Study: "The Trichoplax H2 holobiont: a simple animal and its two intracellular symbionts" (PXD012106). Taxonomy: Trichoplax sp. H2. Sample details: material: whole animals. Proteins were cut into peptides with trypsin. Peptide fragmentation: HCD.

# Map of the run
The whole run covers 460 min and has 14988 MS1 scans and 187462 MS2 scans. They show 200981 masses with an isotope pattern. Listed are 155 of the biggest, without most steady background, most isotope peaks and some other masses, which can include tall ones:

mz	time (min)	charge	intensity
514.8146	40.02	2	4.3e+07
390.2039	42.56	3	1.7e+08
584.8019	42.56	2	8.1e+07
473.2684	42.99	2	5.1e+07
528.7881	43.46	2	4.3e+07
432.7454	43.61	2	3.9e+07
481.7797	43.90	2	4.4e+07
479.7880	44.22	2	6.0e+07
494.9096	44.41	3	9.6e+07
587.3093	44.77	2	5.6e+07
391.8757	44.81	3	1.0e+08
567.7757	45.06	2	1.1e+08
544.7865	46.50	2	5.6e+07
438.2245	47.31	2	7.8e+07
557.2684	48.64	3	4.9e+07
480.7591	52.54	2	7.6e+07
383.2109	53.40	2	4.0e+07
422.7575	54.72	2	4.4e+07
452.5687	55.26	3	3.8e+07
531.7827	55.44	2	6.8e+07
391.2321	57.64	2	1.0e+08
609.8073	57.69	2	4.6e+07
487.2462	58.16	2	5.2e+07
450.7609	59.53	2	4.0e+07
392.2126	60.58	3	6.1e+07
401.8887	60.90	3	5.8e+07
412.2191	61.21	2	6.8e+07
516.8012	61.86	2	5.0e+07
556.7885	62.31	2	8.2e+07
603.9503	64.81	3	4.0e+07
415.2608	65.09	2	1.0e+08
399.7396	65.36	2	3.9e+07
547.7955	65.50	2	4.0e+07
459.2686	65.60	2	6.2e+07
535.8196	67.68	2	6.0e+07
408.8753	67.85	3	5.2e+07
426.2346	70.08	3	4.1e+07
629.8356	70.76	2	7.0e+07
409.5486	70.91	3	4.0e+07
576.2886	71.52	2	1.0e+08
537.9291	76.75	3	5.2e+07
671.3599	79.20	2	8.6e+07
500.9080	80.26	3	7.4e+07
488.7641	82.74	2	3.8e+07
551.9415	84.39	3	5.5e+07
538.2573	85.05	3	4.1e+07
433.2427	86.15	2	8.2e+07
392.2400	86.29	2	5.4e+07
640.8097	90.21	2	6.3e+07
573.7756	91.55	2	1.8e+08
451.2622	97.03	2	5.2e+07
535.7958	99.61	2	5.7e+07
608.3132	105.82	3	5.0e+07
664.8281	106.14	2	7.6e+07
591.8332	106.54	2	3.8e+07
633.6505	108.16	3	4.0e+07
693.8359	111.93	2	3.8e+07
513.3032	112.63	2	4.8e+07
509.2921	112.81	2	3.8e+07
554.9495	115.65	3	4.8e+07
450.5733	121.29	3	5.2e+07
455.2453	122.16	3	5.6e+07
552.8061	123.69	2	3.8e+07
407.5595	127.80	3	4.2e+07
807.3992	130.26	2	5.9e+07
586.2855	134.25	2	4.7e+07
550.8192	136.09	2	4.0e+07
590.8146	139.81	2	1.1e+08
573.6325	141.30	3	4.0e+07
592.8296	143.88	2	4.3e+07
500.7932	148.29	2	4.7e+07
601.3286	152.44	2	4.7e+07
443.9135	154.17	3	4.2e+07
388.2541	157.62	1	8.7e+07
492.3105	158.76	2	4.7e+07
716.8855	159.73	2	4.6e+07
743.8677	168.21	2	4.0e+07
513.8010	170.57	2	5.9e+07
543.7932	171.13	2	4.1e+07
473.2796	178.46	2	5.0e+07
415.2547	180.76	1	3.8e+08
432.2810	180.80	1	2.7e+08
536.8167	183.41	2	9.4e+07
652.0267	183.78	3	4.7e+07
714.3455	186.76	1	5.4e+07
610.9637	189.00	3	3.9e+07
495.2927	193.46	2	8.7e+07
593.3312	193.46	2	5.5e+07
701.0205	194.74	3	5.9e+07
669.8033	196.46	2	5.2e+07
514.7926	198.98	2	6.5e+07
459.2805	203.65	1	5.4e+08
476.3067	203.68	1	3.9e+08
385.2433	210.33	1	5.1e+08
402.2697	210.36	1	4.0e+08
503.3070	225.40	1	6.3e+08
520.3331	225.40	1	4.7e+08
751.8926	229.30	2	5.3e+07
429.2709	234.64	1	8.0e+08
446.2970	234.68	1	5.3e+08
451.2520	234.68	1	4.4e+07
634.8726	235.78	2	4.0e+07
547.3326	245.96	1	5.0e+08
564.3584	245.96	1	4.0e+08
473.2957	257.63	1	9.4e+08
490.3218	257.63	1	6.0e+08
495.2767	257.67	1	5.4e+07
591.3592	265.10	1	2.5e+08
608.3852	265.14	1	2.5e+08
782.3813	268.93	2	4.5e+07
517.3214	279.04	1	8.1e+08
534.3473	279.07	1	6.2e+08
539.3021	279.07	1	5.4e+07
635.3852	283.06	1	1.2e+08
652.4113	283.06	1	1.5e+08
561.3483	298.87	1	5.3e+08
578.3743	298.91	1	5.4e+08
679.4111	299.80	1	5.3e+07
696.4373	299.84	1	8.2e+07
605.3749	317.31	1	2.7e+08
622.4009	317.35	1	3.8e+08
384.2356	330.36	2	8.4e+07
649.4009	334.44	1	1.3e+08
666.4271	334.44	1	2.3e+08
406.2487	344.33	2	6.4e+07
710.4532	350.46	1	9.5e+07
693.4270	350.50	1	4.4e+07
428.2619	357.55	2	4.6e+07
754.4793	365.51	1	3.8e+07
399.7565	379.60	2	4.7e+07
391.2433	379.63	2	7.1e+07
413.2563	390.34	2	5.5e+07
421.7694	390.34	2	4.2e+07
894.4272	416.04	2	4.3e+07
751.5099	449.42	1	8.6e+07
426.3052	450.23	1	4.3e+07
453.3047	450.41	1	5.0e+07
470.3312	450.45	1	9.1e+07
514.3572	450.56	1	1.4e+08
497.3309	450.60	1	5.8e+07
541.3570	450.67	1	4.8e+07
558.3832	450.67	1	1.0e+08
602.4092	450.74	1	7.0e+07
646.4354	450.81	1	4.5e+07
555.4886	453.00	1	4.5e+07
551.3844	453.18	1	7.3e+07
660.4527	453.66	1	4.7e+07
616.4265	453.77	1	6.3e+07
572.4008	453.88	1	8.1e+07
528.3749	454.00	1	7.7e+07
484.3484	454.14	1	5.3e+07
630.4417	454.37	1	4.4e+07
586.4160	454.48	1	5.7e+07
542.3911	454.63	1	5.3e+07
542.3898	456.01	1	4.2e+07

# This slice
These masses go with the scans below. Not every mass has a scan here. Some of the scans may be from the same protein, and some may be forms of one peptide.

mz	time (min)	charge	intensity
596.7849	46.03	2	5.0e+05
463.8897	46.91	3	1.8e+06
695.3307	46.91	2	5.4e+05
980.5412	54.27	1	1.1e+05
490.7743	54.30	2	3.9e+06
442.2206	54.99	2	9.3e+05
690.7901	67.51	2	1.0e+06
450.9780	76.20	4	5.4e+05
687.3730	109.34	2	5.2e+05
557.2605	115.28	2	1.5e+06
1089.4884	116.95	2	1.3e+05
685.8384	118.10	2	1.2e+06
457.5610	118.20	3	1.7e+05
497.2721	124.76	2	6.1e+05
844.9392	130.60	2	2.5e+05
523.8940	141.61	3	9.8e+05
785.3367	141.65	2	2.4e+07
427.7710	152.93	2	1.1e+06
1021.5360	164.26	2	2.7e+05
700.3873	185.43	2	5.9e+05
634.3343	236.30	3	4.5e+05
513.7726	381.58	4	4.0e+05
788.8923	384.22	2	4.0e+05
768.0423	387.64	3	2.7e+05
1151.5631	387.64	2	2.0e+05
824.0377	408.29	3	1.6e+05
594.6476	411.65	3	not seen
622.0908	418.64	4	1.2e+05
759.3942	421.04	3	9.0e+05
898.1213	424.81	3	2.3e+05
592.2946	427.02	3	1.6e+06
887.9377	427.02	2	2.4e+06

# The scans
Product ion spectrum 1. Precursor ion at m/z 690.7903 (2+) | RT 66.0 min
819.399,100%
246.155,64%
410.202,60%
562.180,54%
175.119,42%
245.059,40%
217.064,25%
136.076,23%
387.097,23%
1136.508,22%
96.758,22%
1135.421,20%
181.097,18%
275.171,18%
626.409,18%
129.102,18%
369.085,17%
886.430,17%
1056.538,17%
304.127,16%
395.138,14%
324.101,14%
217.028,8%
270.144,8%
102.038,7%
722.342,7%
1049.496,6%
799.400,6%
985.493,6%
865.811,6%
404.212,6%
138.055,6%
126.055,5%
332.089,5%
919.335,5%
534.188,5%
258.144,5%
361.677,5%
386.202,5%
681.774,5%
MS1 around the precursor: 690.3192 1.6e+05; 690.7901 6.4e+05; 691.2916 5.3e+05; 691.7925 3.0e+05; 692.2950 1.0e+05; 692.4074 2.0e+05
What it could be: unidentified

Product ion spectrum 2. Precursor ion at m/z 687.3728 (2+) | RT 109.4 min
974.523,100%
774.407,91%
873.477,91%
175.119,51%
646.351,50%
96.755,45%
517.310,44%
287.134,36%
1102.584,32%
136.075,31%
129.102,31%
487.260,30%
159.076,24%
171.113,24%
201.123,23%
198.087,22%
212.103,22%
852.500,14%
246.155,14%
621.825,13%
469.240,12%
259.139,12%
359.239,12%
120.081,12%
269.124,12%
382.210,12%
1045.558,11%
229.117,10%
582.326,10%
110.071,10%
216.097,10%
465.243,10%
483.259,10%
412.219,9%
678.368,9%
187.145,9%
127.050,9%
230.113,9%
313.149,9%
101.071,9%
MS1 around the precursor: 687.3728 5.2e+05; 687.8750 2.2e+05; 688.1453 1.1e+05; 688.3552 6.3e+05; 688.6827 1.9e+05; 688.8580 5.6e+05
What it could be:
- IGTGATVQESALAR | 99%
From: Transforming acidic coiled-coil-containing protein C-terminal domain-containing protein (TRIADDRAFT_61433, B3SAZ2, Trichoplax adhaerens)
Peaks accounted for: imm Q (101.07), int(GT) (159.08), b2 (171.11), y1 (175.12), int(GTG-H2O) (198.09), int(TV) (201.12), int(TGA-H2O) (212.10), int(GTG) (216.10), int(TGA) (230.11), y2 (246.16), int(GTGA) (287.13), y3 (359.24), b5-H2O (382.21), b6-H2O (483.26), y5 (517.31), b7-H2O (582.33), y13-H2O++ (621.83), y6 (646.35), precursor-H2O++ (678.37), y7 (774.41), y8 (873.48), y9 (974.52), y10 (1045.56), y11 (1102.58)

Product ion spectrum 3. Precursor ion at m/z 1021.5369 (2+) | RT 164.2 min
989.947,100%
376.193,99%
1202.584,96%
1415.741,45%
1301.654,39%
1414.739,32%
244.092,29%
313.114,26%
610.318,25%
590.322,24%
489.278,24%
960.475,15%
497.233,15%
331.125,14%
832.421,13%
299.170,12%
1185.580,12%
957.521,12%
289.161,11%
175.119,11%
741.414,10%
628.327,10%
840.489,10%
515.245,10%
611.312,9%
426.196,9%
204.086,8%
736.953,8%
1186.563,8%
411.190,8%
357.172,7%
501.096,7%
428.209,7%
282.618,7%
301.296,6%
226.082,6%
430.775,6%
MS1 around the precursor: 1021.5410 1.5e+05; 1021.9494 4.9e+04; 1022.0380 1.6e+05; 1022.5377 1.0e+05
What it could be:
- AINESILVNQQNQTISNR | 99%
From: ENTH domain-containing protein (TRIADDRAFT_33326, B3SCI8, Trichoplax adhaerens)
Peaks accounted for: y1 (175.12), int(NE-H2O) (226.08), int(NE) (244.09), y2 (289.16), b3 (299.17), int(NES-H2O) (313.11), int(NES) (331.13), y3 (376.19), b4-NH3 (411.19), b4 (428.21), y4 (489.28), b5-H2O (497.23), b5 (515.25), y5 (590.32), b6-H2O (610.32), b6-NH3 (611.31), b6 (628.33), b7 (741.41), y7 (832.42), b8 (840.49), y8 (960.48), y10 (1202.58), y11 (1301.65), y12 (1414.74), y12 13C (1415.74)

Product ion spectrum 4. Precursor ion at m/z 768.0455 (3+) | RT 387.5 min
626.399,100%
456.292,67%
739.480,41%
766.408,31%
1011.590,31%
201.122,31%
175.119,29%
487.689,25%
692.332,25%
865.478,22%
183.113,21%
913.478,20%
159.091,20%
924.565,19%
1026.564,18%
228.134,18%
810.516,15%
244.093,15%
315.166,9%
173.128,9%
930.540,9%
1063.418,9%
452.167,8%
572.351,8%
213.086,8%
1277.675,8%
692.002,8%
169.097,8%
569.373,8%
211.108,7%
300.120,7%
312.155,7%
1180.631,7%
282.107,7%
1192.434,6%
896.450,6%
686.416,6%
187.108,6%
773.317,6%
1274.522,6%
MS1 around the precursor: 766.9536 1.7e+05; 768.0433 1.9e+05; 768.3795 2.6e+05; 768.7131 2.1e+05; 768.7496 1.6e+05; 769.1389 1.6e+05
What it could be:
- QDIDGC(cam)MTAAEVSNALGLPALR | 90%
From: ADP-ribosylation factor-like protein 1 (TRIADDRAFT_51633, B3RK59, Trichoplax adhaerens)
Peaks accounted for: int(PA) (169.10), y1 (175.12), int(VS) (187.11), b2 (244.09), y4 (456.29), y5 (569.37), y6 (626.40), y7 (739.48), y8 (810.52), y9 (924.57), y10 (1011.59), b10 (1063.42)

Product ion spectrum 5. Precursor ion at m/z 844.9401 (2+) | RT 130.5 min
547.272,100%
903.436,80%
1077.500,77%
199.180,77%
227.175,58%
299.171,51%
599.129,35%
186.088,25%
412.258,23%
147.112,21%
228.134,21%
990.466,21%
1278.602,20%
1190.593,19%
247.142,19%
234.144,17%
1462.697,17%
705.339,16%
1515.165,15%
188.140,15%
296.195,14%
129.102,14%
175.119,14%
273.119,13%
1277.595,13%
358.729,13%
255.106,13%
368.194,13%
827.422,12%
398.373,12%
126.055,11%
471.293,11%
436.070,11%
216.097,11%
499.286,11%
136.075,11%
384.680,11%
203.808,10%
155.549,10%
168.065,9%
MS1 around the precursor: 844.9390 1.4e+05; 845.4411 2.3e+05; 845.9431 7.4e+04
What it could be:
- ILGQSISSPTGTPSESK | 99%
From: Transforming acidic coiled-coil-containing protein C-terminal domain-containing protein (TRIADDRAFT_61433, B3SAZ2, Trichoplax adhaerens)
Peaks accounted for: y1-H2O (129.10), y1 (147.11), int(GQ) (186.09), a2 (199.18), int(QS) (216.10), b2 (227.18), y2 (234.14), int(GQS-H2O) (255.11), int(GQS) (273.12), int(LGQ) (299.17), b4 (412.26), a5 (471.29), b5 (499.29), y5 (547.27), y7 (705.34), y9 (903.44), y10 (990.47), y11 (1077.50), y12 (1190.59), y15 (1462.70)

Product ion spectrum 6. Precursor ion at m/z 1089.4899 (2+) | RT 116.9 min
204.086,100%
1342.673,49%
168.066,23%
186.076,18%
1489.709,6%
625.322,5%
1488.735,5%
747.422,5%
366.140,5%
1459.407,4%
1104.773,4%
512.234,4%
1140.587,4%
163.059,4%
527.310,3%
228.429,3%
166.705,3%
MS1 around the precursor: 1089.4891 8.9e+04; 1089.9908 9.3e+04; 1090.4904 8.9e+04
What it could be: no reliable match

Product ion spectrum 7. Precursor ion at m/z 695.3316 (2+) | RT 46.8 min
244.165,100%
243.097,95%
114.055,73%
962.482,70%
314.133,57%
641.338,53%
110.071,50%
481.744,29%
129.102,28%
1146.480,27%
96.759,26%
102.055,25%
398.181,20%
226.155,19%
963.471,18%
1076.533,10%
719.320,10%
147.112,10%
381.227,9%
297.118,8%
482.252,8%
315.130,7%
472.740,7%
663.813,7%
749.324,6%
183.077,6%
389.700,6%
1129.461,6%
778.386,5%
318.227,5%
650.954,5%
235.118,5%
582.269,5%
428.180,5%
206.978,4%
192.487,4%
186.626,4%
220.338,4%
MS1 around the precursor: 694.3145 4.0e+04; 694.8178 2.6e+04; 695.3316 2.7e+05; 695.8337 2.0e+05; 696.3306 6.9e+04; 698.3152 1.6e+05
What it could be:
- (ac)-AEANPSHPYHPK | 99%
From: EXPERA domain-containing protein (TRIADDRAFT_23897, B3RUE6, Trichoplax adhaerens)
Peaks accounted for: imm E (102.06), imm H (110.07), b1 (114.06), y1-H2O (129.10), y1 (147.11), y2-H2O (226.16), int(HP) (235.12), b2 (243.10), y2 (244.17), int(EAN-H2O) (297.12), b3 (314.13), int(EAN) (315.13), y3 (381.23), y6++ (389.70), int(HPY) (398.18), b4 (428.18), y8-H2O++ (472.74), y8++ (481.74), int(PSHPY) (582.27), y5 (641.34), int(PSHPYH) (719.32), b7 (749.32), y6 (778.39), y8 (962.48), y9 (1076.53), b10-NH3 (1129.46), b10 (1146.48)

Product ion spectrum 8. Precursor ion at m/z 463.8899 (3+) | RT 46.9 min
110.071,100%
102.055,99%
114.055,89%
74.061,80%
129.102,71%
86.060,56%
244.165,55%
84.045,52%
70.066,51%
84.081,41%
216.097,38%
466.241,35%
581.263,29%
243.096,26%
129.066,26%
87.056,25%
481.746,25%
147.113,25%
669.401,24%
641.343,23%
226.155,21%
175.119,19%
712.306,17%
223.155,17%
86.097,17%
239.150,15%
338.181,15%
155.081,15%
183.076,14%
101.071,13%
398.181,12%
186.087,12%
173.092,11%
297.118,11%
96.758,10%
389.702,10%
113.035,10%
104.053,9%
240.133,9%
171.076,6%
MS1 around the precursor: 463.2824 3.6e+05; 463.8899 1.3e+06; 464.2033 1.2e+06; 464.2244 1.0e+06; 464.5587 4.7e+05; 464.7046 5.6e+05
Same neutral mass as scan 7, in a different charge state and at about the same time. Recurring here: scan 7's b1, b2, y1, y2, y5, y6++ and y8++.
What it could be:
- (ac)-AEANPSHPYHPK | 99%
From: EXPERA domain-containing protein (TRIADDRAFT_23897, B3RUE6, Trichoplax adhaerens)
Peaks accounted for: imm P (70.07), y1++ (74.06), imm E-H2O (84.05), imm K-NH3 (84.08), a1 (86.06), imm N (87.06), imm E (102.06), imm H (110.07), b1 (114.06), y1-H2O (129.10), y1 (147.11), int(AN) (186.09), y2-H2O (226.16), b2 (243.10), y2 (244.17), y6++ (389.70), int(HPY) (398.18), y8++ (481.75), y5 (641.34)

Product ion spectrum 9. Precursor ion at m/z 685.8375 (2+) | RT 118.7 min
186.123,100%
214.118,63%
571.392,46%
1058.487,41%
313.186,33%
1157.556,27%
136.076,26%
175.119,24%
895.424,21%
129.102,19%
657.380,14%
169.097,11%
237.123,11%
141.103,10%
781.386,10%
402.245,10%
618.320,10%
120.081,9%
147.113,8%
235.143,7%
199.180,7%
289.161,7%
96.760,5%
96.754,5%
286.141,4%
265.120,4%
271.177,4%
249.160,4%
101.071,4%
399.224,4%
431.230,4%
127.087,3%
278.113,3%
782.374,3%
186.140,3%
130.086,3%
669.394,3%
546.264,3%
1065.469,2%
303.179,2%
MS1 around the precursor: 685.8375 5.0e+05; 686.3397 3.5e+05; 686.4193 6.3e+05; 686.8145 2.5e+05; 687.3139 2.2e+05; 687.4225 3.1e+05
What it could be:
- NVVYNYTDVQR | 99%
From: ENTH domain-containing protein (TRIADDRAFT_33326, B3SCI8, Trichoplax adhaerens)
Peaks accounted for: imm Q (101.07), imm Y (136.08), y1 (175.12), a2 (186.12), b2 (214.12), int(YT-CO) (237.12), int(YT) (265.12), int(YN) (278.11), y2 (303.18), b3 (313.19), y3 (402.25), y5 (618.32), y6 (781.39), y7 (895.42), y8 (1058.49), y9 (1157.56)

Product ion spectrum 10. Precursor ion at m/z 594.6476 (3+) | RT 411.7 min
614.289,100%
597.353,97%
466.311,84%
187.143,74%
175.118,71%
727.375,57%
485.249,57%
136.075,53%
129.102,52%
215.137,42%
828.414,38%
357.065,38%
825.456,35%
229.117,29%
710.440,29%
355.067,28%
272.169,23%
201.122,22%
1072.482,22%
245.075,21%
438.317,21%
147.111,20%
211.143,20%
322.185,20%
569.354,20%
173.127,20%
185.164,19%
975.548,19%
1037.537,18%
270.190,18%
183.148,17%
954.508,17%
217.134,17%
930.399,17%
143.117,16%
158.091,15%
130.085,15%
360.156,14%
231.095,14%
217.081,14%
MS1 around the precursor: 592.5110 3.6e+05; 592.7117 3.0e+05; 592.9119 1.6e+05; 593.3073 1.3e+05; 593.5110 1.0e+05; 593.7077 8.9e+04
What it could be:
- RLPVMLDETIEYFR | 99%
From: Dolichyl-phosphate beta-glucosyltransferase (TRIADDRAFT_25674, B3RY24, Trichoplax adhaerens)
Peaks accounted for: imm Y (136.08), y1-NH3 (158.09), y1 (175.12), int(LP-CO) (183.15), int(TI-CO) (187.14), int(LD-CO) (201.12), int(LP) (211.14), int(TI) (215.14), int(DE-CO) (217.08), int(LD) (229.12), int(ET) (231.10), int(DE) (245.08), b2 (270.19), y2 (322.19), int(MLD) (360.16), a4 (438.32), b4 (466.31), y3 (485.25), a5 (569.35), b5 (597.35), y4 (614.29), b6 (710.44), y5 (727.38), b7 (825.46), y6 (828.41), b8 (954.51), b9-H2O (1037.54), y8 (1072.48)

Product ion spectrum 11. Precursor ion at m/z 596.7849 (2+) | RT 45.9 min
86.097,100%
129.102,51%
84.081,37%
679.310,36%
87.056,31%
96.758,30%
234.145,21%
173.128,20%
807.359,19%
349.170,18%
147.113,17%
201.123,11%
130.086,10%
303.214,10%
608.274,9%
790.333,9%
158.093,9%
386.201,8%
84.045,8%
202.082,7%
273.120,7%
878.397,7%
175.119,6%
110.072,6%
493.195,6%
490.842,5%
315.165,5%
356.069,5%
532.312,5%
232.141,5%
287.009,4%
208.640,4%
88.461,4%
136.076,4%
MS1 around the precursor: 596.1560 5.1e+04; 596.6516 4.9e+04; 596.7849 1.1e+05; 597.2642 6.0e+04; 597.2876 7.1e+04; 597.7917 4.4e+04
What it could be:
- LSNAQAC(cam)VDSK | 99%
From: EXPERA domain-containing protein (TRIADDRAFT_23897, B3RUE6, Trichoplax adhaerens)
Peaks accounted for: imm Q-NH3 (84.05), imm K-NH3 (84.08), imm L/I (86.10), imm N (87.06), y1-H2O (129.10), y1-NH3 (130.09), y1 (147.11), a2 (173.13), b2 (201.12), int(SN) (202.08), y2 (234.15), int(SNA) (273.12), b3 (315.17), y3 (349.17), b4 (386.20), y5 (608.27), y6 (679.31), y7-NH3 (790.33), y7 (807.36), y8 (878.40)

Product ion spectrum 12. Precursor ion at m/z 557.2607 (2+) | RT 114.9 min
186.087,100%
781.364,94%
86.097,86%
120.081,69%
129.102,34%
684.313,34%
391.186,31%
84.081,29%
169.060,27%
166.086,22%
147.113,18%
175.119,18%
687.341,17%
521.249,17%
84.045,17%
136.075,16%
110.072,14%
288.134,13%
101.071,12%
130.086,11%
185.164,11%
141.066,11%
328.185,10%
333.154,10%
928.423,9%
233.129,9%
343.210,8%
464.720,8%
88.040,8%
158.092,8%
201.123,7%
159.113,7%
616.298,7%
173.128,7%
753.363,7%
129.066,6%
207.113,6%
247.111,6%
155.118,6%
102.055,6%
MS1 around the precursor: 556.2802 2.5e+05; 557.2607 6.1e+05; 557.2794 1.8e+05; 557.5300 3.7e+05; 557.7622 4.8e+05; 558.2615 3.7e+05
What it could be:
- ANFPYSC(cam)VR | 99%
From: Tetraspanin (TRIADDRAFT_63235, B3RQ35, Trichoplax adhaerens)
Peaks accounted for: imm F (120.08), imm Y (136.08), a2 (158.09), b2-NH3 (169.06), y1 (175.12), b2 (186.09), b3 (333.15), y6++ (391.19), y7++ (464.72), y4 (521.25), y5 (684.31), y6 (781.36)

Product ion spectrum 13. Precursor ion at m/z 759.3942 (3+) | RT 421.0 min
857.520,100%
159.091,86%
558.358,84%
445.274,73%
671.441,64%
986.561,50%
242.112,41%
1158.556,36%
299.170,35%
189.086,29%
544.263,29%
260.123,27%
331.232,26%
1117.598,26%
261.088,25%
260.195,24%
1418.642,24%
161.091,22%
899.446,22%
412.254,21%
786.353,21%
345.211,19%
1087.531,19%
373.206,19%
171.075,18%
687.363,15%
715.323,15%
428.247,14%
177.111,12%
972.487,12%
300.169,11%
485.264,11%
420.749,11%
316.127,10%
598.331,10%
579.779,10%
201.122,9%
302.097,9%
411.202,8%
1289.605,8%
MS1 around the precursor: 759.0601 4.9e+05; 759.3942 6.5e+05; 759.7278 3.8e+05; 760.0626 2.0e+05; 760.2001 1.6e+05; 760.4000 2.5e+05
What it could be:
- TSAIKGEGLDDAMEWLINALK isolated at M+1 | 99%
From: ADP-ribosylation factor-like protein 1 (TRIADDRAFT_51633, B3RK59, Trichoplax adhaerens)
Peaks accounted for: imm W (159.09), a2 (161.09), b2-H2O (171.08), b2 (189.09), b3-H2O (242.11), b3 (260.12), y2 (260.20), int(ME) (261.09), int(INA) (299.17), int(WL) (300.17), int(DDA) (302.10), int(EW) (316.13), y3 (331.23), a4 (345.21), b4 (373.21), int(LINA) (412.25), y7-NH3++ (420.75), y4-NH3 (428.25), y4 (445.27), b11++ (544.26), y5 (558.36), b12++ (579.78), y6 (671.44), b7 (687.36), y7 (857.52), b10 (972.49), y8 (986.56), y9 (1117.60), b12 (1158.56), b13 (1289.61), b14 (1418.64)

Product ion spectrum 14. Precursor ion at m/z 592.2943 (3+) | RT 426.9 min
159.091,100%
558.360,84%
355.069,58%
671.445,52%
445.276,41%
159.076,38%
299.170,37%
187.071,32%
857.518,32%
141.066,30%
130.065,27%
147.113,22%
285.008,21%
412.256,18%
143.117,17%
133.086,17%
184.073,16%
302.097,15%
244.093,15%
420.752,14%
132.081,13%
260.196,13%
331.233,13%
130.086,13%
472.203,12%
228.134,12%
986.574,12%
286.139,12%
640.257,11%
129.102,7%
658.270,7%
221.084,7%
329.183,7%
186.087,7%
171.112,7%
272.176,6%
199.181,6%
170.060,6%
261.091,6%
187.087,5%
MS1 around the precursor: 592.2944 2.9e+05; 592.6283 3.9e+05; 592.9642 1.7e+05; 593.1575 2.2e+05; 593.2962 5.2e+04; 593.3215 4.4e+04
What it could be:
- GEGLDDAMEWLINALK | 99%
From: ADP-ribosylation factor-like protein 1 (TRIADDRAFT_51633, B3RK59, Trichoplax adhaerens)
Peaks accounted for: y1-H2O (129.10), y1-NH3 (130.09), int(GL-CO) (143.12), y1 (147.11), a2 (159.08), imm W (159.09), int(GL) (171.11), int(NA) (186.09), b2 (187.07), int(IN) (228.13), b3 (244.09), y2 (260.20), int(ME) (261.09), int(GLD) (286.14), int(INA) (299.17), int(DDA) (302.10), y3 (331.23), int(LINA) (412.26), y7-NH3++ (420.75), y4 (445.28), b5 (472.20), y5 (558.36), b7-H2O (640.26), b7 (658.27), y6 (671.45), y7 (857.52), y8 (986.57)

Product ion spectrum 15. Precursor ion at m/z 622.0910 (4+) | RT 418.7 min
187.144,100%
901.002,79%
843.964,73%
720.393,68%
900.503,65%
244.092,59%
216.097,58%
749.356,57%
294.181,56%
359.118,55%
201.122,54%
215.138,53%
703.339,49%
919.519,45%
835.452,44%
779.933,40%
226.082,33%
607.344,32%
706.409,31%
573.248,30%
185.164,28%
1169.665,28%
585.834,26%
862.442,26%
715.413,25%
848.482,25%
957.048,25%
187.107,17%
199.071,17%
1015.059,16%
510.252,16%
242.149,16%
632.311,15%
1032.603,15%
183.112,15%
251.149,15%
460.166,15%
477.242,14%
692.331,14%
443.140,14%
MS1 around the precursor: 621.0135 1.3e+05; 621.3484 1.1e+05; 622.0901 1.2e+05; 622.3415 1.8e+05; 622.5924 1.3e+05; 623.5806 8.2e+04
What it could be:
- ITNEDILQEFLHLAKPISEFK | 99%
From: Protein kinase domain-containing protein (TRIADDRAFT_53554, B3RPI4, Trichoplax adhaerens)
Peaks accounted for: int(IS-H2O) (183.11), a2 (187.14), int(IS) (201.12), b2 (215.14), int(TN) (216.10), int(NE-H2O) (226.08), int(LQ) (242.15), int(NE) (244.09), int(LH) (251.15), y2 (294.18), int(NED) (359.12), int(TNED) (460.17), y4 (510.25), b5 (573.25), y12-H2O++ (706.41), y12++ (715.41), y6 (720.39), y13++ (779.93), y14-NH3++ (835.45), y14++ (843.96), y7 (848.48), y15++ (900.50), y15++ 13C (901.00), y8 (919.52), y16++ (957.05), y9 (1032.60), y10 (1169.67)

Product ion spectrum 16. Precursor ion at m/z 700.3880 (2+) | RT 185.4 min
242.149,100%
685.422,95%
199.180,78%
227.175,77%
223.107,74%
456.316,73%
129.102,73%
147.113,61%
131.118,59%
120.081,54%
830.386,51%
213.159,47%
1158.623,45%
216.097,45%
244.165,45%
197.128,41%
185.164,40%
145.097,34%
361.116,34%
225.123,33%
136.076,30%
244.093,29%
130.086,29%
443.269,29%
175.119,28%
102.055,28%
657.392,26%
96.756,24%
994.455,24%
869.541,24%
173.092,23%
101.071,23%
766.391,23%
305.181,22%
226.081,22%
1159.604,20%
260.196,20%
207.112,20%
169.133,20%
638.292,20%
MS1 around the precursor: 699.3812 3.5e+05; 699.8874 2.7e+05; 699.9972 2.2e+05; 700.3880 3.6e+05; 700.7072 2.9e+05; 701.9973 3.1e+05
What it could be:
- IQC(cam)EAIPVALTGK | 90%
From: RNA helicase (TRIADDRAFT_21567, B3RQA4, Trichoplax adhaerens)
Peaks accounted for: imm Q (101.07), imm E (102.06), y1-H2O (129.10), y1-NH3 (130.09), y1 (147.11), b2-NH3 (225.12), b2 (242.15), y3 (305.18), int(C(cam)EA) (361.12), y7 (685.42), y9 (869.54), y11 (1158.62)

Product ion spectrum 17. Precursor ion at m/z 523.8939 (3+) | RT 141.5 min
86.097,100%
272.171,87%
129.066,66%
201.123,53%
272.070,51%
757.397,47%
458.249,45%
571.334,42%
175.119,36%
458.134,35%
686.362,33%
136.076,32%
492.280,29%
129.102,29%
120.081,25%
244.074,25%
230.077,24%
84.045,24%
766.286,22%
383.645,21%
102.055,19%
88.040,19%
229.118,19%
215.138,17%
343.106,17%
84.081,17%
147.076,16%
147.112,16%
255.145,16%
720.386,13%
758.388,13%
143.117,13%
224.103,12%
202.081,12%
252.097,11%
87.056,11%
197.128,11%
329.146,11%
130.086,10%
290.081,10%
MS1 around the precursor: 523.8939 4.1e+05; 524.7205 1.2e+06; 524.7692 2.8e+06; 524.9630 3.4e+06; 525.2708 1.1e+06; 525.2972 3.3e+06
What it could be:
- FDGNAISVPDSC(cam)C(cam)K | 60%
- something unlisted | 40%
From: Tetraspanin (TRIADDRAFT_63102, B3RRZ5, Trichoplax adhaerens), if the peptide is right
Peaks accounted for: imm K-NH3 (84.08), imm L/I (86.10), imm N (87.06), imm D (88.04), imm F (120.08), y1-H2O (129.10), y1-NH3 (130.09), y1 (147.11), y6++ (383.65), y6 (766.29)

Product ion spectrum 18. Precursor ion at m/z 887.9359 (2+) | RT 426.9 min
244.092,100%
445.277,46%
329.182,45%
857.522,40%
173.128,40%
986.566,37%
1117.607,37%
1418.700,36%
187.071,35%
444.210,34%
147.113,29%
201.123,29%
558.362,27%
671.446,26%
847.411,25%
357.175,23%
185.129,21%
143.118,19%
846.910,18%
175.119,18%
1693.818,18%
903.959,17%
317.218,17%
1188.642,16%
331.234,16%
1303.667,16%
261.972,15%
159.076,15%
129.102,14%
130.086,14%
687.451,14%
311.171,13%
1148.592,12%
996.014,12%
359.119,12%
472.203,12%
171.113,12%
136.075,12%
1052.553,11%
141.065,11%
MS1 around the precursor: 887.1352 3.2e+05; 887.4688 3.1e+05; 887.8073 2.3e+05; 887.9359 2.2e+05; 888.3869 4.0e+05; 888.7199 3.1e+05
Same neutral mass as scan 14, at another charge and at about the same time. The peaks in common include that scan's b5, y1, y3, y4, y5, y6, y7 and y8.
What it could be:
- GEGLDDAMEWLINALK | 99%
From: ADP-ribosylation factor-like protein 1 (TRIADDRAFT_51633, B3RK59, Trichoplax adhaerens)
Peaks accounted for: y1-H2O (129.10), y1-NH3 (130.09), int(GL-CO) (143.12), y1 (147.11), a2 (159.08), int(GL) (171.11), int(AL) (185.13), b2 (187.07), b3 (244.09), a4 (329.18), y3 (331.23), b4 (357.18), a5 (444.21), y4 (445.28), b5 (472.20), y5 (558.36), y6 (671.45), y7 (857.52), y8 (986.57), y9 (1117.61), y10 (1188.64), y11 (1303.67), y12 (1418.70)

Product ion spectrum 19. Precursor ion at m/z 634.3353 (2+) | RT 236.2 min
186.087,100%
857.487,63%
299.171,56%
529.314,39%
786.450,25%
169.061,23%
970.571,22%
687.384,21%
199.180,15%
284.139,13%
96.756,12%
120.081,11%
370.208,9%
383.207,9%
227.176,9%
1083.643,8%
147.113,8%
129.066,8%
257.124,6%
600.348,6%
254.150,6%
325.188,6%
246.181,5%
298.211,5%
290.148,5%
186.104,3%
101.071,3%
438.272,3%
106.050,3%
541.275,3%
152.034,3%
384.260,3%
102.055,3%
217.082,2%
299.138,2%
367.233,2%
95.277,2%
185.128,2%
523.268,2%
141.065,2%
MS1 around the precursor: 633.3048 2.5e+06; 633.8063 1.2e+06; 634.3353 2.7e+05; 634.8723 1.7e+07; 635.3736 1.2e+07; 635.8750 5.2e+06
What it could be: none found
Some peaks fit a peptide that may have been co-isolated: GQLIAVSAPWVK (2+), giving y1 (147.11), b2 (186.09), y2 (246.18), b3 (299.17), y4 (529.31), y5 (600.35), y6 (687.38), y7 (786.45), y8 (857.49), y9 (970.57)

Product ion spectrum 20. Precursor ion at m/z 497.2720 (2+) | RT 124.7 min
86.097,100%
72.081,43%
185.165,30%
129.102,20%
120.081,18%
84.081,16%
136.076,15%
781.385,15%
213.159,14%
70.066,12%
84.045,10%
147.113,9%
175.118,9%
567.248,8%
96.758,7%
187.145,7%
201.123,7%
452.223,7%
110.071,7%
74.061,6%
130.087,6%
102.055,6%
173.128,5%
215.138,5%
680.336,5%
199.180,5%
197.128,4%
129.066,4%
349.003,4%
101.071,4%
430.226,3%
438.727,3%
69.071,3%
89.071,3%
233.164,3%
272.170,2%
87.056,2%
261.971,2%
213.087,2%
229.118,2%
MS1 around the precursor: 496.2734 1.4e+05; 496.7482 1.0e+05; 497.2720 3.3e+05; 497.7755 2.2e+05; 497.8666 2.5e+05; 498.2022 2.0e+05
What it could be:
- VLTLDYNR | 99%
From: Dolichyl-phosphate beta-glucosyltransferase (TRIADDRAFT_25674, B3RY24, Trichoplax adhaerens)
Peaks accounted for: imm V (72.08), imm T (74.06), imm L/I (86.10), imm N (87.06), imm Y (136.08), y1 (175.12), a2 (185.17), int(LT-CO) (187.15), int(LT-H2O) (197.13), int(LD-CO) (201.12), b2 (213.16), int(LT) (215.14), int(LD) (229.12), y7-H2O++ (438.73), y3 (452.22), y4 (567.25), y5 (680.34), y6 (781.39)

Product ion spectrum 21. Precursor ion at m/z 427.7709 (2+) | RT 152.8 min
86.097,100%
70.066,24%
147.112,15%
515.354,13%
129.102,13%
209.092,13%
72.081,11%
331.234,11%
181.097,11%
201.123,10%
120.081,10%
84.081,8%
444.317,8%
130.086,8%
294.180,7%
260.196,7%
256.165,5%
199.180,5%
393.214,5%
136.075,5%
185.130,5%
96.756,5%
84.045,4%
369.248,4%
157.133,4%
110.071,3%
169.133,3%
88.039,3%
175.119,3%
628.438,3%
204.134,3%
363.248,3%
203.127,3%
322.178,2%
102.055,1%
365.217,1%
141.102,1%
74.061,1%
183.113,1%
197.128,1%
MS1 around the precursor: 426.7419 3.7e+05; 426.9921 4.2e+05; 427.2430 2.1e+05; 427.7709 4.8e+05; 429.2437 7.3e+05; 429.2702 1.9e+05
What it could be:
- EPIALALK | 99%
From: Tetraspanin (TRIADDRAFT_63235, B3RQ35, Trichoplax adhaerens)
Peaks accounted for: imm P (70.07), imm E-H2O (84.05), imm K-NH3 (84.08), imm L/I (86.10), a1 (102.06), y1-H2O (129.10), y1-NH3 (130.09), y1 (147.11), int(IA-CO) (157.13), int(IA) (185.13), b2-H2O (209.09), int(ALA) (256.17), y2 (260.20), b3-H2O (322.18), y3 (331.23), y7++ (363.25), int(IALA) (369.25), b4-H2O (393.21), y4 (444.32), y5 (515.35), y6 (628.44)

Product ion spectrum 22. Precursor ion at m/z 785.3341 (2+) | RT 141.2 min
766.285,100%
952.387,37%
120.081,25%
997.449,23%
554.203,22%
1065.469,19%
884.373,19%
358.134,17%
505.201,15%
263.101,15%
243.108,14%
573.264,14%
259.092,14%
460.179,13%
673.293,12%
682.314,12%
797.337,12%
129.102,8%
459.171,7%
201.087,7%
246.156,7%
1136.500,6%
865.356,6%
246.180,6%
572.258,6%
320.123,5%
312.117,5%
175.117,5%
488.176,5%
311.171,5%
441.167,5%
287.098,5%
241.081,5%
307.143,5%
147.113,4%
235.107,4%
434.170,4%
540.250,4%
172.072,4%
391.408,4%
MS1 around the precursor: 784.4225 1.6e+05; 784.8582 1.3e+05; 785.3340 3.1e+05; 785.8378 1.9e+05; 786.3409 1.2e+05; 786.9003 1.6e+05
What it could be:
- FDGNAISVPDSC(cam)C(cam)K | 99%
From: Tetraspanin (TRIADDRAFT_63102, B3RRZ5, Trichoplax adhaerens)
Peaks accounted for: imm F (120.08), y1-H2O (129.10), y1 (147.11), int(GN) (172.07), a2 (235.11), int(GNA) (243.11), b2 (263.10), int(DGN) (287.10), y2 (307.14), b3 (320.12), int(DGNA) (358.13), b4 (434.17), b5-NH3 (488.18), b5 (505.20), y4 (554.20), y6 (766.29), y7 (865.36), y8 (952.39), y9 (1065.47), y10 (1136.50)

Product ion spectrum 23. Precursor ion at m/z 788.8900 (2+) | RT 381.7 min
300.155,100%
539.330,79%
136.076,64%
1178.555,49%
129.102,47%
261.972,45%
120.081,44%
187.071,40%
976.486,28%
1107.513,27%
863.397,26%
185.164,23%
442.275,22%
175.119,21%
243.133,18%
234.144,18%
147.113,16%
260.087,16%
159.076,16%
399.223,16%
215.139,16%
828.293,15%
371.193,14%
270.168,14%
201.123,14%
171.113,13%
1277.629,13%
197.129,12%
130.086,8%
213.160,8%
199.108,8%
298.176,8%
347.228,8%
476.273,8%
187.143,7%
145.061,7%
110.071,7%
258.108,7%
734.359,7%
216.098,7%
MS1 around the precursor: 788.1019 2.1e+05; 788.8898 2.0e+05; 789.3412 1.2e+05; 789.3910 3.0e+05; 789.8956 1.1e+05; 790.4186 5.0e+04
What it could be:
- GELVAMLEEEELSK | 99%
From: ADP-ribosylation factor-like protein 1 (TRIADDRAFT_51633, B3RK59, Trichoplax adhaerens)
Peaks accounted for: y1-H2O (129.10), y1-NH3 (130.09), y1 (147.11), a2 (159.08), int(VA) (171.11), int(LV-CO) (185.16), b2 (187.07), int(LS) (201.12), int(LV) (213.16), int(EL-CO) (215.14), y2 (234.14), int(EL) (243.13), b3 (300.16), y3 (347.23), b4 (399.22), y4 (476.27), y6 (734.36), y7 (863.40), y8 (976.49), y9 (1107.51), y10 (1178.56), y11 (1277.63)

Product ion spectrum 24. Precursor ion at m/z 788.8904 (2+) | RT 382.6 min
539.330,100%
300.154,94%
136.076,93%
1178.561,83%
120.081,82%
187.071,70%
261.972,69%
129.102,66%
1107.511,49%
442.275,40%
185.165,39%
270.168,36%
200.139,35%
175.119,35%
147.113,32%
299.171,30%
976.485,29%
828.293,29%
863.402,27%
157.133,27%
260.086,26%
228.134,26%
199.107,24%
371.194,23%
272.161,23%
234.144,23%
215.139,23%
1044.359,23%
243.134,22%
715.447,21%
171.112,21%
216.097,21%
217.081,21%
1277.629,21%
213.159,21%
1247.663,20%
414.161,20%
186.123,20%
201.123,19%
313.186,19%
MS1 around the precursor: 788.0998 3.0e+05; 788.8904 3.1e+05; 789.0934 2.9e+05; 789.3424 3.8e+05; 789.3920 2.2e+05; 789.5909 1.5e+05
Same precursor as scan 23. Recurring here: scan 23's b3, y1, y2, y7, y8, y9, y10 and y11.
What it could be:
- GELVAMLEEEELSK | 99%
From: ADP-ribosylation factor-like protein 1 (TRIADDRAFT_51633, B3RK59, Trichoplax adhaerens)
Peaks accounted for: y1-H2O (129.10), y1 (147.11), b2 (187.07), y2 (234.14), a3 (272.16), b3 (300.15), y7 (863.40), y8 (976.49), y9 (1107.51), y10 (1178.56), y11 (1277.63)

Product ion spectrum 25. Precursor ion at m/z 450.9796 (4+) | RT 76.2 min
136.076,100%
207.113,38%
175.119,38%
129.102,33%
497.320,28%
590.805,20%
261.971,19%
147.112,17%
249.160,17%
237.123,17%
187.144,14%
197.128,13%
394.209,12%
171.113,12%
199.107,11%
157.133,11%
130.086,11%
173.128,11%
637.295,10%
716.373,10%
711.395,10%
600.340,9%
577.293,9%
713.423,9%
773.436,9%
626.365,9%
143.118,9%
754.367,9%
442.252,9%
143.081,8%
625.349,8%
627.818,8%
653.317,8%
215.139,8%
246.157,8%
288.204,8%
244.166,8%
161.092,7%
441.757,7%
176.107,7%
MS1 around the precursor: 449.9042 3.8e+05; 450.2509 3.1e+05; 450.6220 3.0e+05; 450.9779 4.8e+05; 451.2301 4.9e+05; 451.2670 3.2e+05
What it could be:
- AYDGLTPEDKTALHNR | 90%
From: Tetraspanin (TRIADDRAFT_63235, B3RQ35, Trichoplax adhaerens)
Peaks accounted for: imm Y (136.08), y1 (175.12), a2 (207.11), y10+++ (394.21), y15+++ (577.29), y10++ (590.81), y6 (711.40)

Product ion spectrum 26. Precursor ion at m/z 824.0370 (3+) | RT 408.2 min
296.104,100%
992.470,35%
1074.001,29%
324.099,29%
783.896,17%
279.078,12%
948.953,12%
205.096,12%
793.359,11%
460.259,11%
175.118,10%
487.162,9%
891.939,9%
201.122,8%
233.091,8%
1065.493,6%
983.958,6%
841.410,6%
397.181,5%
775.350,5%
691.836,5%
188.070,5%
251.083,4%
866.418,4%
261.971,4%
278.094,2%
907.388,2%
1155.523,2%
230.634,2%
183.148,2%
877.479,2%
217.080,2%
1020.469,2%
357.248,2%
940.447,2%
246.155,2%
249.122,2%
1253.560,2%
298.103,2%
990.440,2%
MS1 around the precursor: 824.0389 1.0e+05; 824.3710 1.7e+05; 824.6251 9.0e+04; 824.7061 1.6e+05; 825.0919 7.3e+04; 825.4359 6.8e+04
What it could be:
- C(cam)YYSNTDAIIYVVDSMDRER | 99%
From: ADP-ribosylation factor-like protein 1 (TRIADDRAFT_51633, B3RK59, Trichoplax adhaerens)
Peaks accounted for: y1 (175.12), int(TD) (217.08), y3++ (230.63), a2 (296.10), b2 (324.10), y6++ (397.18), y3 (460.26), b3 (487.16), y11++ (691.84), y6-H2O (775.35), y13++ (783.90), y6 (793.36), y14++ (841.41), y15++ (891.94), y16-NH3++ (940.45), y16++ (948.95), y17-NH3++ (983.96), y17++ (992.47), y18-NH3++ (1065.49), y18++ (1074.00), y19++ (1155.52)

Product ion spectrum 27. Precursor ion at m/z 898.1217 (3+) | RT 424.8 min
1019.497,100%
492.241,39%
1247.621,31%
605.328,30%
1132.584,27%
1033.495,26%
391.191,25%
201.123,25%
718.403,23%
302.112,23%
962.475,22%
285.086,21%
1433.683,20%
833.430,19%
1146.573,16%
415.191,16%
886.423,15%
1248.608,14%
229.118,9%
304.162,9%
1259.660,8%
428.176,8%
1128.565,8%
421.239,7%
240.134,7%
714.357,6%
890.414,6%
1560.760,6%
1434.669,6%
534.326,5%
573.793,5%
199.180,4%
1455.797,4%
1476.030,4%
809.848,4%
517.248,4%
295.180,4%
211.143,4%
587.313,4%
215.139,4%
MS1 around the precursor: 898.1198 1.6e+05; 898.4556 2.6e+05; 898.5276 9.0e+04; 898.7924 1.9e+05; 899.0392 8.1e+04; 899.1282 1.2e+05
What it could be:
- IGSVGQDTQFLLWDIGEDILTSER | 99%
From: Uncharacterized protein (TRIADDRAFT_26155, B3S0J2, Trichoplax adhaerens)
Peaks accounted for: int(DI-CO) (201.12), int(LT) (215.14), int(DI) (229.12), b3-H2O (240.13), int(WD) (302.11), y2 (304.16), y3 (391.19), y4 (492.24), y5-H2O (587.31), y5 (605.33), y6 (718.40), y7 (833.43), b9 (886.42), y8 (962.48), y9 (1019.50), b10 (1033.50), b11-H2O (1128.57), y10 (1132.58), b11 (1146.57), y11 (1247.62), b12 (1259.66), y12 (1433.68), b14 (1560.76)

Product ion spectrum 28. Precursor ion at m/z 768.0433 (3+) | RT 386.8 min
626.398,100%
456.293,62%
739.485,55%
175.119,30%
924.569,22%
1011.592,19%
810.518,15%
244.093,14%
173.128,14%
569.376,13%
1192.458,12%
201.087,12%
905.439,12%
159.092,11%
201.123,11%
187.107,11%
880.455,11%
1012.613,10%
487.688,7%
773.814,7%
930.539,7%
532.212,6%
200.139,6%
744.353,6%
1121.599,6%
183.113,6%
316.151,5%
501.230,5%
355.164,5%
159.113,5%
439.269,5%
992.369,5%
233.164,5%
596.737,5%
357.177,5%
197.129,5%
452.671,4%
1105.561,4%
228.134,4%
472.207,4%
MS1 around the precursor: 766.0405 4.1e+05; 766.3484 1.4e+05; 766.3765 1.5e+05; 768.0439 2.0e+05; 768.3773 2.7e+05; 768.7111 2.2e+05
The same precursor as scan 4. Recurring here: that scan's y1, y4, y5, y6, y7, y8, y9 and y10.
What it could be:
- QDIDGC(cam)MTAAEVSNALGLPALR | 99%
From: ADP-ribosylation factor-like protein 1 (TRIADDRAFT_51633, B3RK59, Trichoplax adhaerens)
Peaks accounted for: int(VS-CO) (159.11), y1 (175.12), int(VS) (187.11), int(AE) (201.09), b2 (244.09), int(EVS) (316.15), b3 (357.18), y4-NH3 (439.27), y4 (456.29), b4 (472.21), y5 (569.38), y6 (626.40), y7 (739.49), y8 (810.52), y9 (924.57), y10 (1011.59), b11 (1192.46)

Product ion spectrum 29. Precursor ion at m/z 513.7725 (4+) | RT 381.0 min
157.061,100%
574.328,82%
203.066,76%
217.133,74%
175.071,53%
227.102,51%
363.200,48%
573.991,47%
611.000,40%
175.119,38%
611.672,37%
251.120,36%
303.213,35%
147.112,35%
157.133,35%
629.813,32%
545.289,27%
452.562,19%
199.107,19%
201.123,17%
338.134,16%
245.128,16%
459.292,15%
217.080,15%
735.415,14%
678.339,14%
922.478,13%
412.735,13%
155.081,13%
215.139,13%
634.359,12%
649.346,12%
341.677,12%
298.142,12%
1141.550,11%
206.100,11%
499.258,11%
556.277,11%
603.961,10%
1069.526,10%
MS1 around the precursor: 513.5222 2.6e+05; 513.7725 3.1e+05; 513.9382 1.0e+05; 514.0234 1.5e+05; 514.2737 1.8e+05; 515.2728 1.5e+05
What it could be: none found

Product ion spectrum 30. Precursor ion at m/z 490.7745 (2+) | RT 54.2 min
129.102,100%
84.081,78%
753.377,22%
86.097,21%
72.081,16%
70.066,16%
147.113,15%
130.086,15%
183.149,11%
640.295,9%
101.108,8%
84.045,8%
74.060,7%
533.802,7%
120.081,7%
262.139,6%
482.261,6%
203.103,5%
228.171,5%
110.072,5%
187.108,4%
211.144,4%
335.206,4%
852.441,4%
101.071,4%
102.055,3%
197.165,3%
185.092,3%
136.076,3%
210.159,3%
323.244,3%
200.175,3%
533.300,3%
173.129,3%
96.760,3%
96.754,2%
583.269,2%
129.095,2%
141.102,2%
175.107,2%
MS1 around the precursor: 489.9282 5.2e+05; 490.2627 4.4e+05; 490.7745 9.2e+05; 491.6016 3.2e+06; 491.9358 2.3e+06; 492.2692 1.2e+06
What it could be:
- KVLGSSFDK | 99%
From: Tetraspanin (TRIADDRAFT_63102, B3RRZ5, Trichoplax adhaerens)
Peaks accounted for: imm V (72.08), imm K-NH3 (84.08), imm L/I (86.10), a1 (101.11), imm F (120.08), y1-H2O (129.10), y1-NH3 (130.09), y1 (147.11), a2 (200.18), b2-H2O (210.16), b2-NH3 (211.14), b2 (228.17), y2 (262.14), b3-H2O (323.24), precursor-NH3++ (482.26), y5 (583.27), y6 (640.30), y7 (753.38), y8 (852.44)

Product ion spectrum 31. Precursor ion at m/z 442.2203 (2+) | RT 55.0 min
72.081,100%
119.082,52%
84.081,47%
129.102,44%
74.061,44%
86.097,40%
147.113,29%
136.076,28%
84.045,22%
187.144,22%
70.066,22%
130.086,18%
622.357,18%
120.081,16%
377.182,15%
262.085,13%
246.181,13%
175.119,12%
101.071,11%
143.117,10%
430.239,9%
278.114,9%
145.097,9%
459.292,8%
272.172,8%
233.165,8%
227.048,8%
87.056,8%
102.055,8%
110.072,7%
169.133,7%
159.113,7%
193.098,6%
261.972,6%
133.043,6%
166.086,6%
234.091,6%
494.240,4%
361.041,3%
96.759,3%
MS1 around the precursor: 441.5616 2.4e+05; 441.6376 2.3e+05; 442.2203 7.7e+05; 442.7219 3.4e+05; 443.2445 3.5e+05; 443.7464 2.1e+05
What it could be:
- TC(cam)YNVVK | 95%
From: Tetraspanin (TRIADDRAFT_63235, B3RQ35, Trichoplax adhaerens)
Peaks accounted for: imm V (72.08), a1 (74.06), imm K-NH3 (84.08), imm N (87.06), y1-H2O (129.10), y1-NH3 (130.09), imm C(cam) (133.04), imm Y (136.08), y1 (147.11), a2 (234.09), y2 (246.18), b2 (262.09), int(YNV) (377.18), y4 (459.29), y5 (622.36)

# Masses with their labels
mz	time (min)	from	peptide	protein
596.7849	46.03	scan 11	LSNAQAC(cam)VDSK	EXPERA domain-containing protein (B3RUE6)
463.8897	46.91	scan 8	(ac)-AEANPSHPYHPK	EXPERA domain-containing protein (B3RUE6)
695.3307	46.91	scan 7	(ac)-AEANPSHPYHPK	EXPERA domain-containing protein (B3RUE6)
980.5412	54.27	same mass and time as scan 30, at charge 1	KVLGSSFDK	Tetraspanin (B3RRZ5)
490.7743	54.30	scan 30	KVLGSSFDK	Tetraspanin (B3RRZ5)
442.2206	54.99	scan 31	TC(cam)YNVVK	Tetraspanin (B3RQ35)
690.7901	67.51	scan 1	unknown	-
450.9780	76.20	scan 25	AYDGLTPEDKTALHNR	Tetraspanin (B3RQ35)
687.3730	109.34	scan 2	IGTGATVQESALAR	Transforming acidic coiled-coil-containing protein C-terminal domain-containing protein (B3SAZ2)
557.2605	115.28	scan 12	ANFPYSC(cam)VR	Tetraspanin (B3RQ35)
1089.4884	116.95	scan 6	unknown	-
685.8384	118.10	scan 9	NVVYNYTDVQR	ENTH domain-containing protein (B3SCI8)
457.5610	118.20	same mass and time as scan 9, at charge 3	NVVYNYTDVQR	ENTH domain-containing protein (B3SCI8)
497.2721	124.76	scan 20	VLTLDYNR	Dolichyl-phosphate beta-glucosyltransferase (B3RY24)
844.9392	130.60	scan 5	ILGQSISSPTGTPSESK	Transforming acidic coiled-coil-containing protein C-terminal domain-containing protein (B3SAZ2)
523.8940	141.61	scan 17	FDGNAISVPDSC(cam)C(cam)K (uncertain)	Tetraspanin (B3RRZ5), if the peptide is right
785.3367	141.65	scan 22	FDGNAISVPDSC(cam)C(cam)K	Tetraspanin (B3RRZ5)
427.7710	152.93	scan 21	EPIALALK	Tetraspanin (B3RQ35)
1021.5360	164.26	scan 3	AINESILVNQQNQTISNR	ENTH domain-containing protein (B3SCI8)
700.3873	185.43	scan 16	IQC(cam)EAIPVALTGK	RNA helicase (B3RQA4)
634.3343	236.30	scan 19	unknown	-
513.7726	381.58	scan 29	unknown	-
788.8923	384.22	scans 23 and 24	GELVAMLEEEELSK	ADP-ribosylation factor-like protein 1 (B3RK59)
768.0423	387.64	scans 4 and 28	QDIDGC(cam)MTAAEVSNALGLPALR	ADP-ribosylation factor-like protein 1 (B3RK59)
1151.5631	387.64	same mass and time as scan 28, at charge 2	QDIDGC(cam)MTAAEVSNALGLPALR	ADP-ribosylation factor-like protein 1 (B3RK59)
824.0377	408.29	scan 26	C(cam)YYSNTDAIIYVVDSMDRER	ADP-ribosylation factor-like protein 1 (B3RK59)
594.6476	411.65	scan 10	RLPVMLDETIEYFR	Dolichyl-phosphate beta-glucosyltransferase (B3RY24)
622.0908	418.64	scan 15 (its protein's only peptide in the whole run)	ITNEDILQEFLHLAKPISEFK	Protein kinase domain-containing protein (B3RPI4) (rests on one peptide)
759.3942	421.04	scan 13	TSAIKGEGLDDAMEWLINALK isolated at M+1	ADP-ribosylation factor-like protein 1 (B3RK59)
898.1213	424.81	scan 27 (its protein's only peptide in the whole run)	IGSVGQDTQFLLWDIGEDILTSER	Uncharacterized protein (B3S0J2) (rests on one peptide)
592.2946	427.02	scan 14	GEGLDDAMEWLINALK	ADP-ribosylation factor-like protein 1 (B3RK59)
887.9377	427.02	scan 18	GEGLDDAMEWLINALK	ADP-ribosylation factor-like protein 1 (B3RK59)

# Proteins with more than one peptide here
- Scans 2 and 5: 2 peptides of Transforming acidic coiled-coil-containing protein C-terminal domain-containing protein (TRIADDRAFT_61433, B3SAZ2, Trichoplax adhaerens). These scans cover residues 107-123 and 367-380 of its 729 residues.
- Scans 3 and 9: 2 peptides of ENTH domain-containing protein (TRIADDRAFT_33326, B3SCI8, Trichoplax adhaerens). These scans cover residues 9-19 and 222-239 of its 476 residues.
- Scans 4, 13, 14, 18, 23, 24, 26 and 28: 5 peptides of ADP-ribosylation factor-like protein 1 (TRIADDRAFT_51633, B3RK59, Trichoplax adhaerens). These scans cover residues 80-99, 105-118, 128-149 and 158-178 of its 182 residues.
- Scans 7, 8 and 11: 2 peptides of EXPERA domain-containing protein (TRIADDRAFT_23897, B3RUE6, Trichoplax adhaerens). These scans cover residues 2-13 and 209-219 of its 226 residues.
- Scans 10 and 20: 2 peptides of Dolichyl-phosphate beta-glucosyltransferase (TRIADDRAFT_25674, B3RY24, Trichoplax adhaerens). These scans cover residues 58-71 and 113-120 of its 304 residues.
- Scans 12, 21, 25 and 31: 4 peptides of Tetraspanin (TRIADDRAFT_63235, B3RQ35, Trichoplax adhaerens). These scans cover residues 2-10, 111-126 and 150-164 of its 200 residues.
- Scans 22 and 30: 2 peptides of Tetraspanin (TRIADDRAFT_63102, B3RRZ5, Trichoplax adhaerens). These scans cover residues 113-121 and 161-174 of its 246 residues. Scan 17 may belong here too.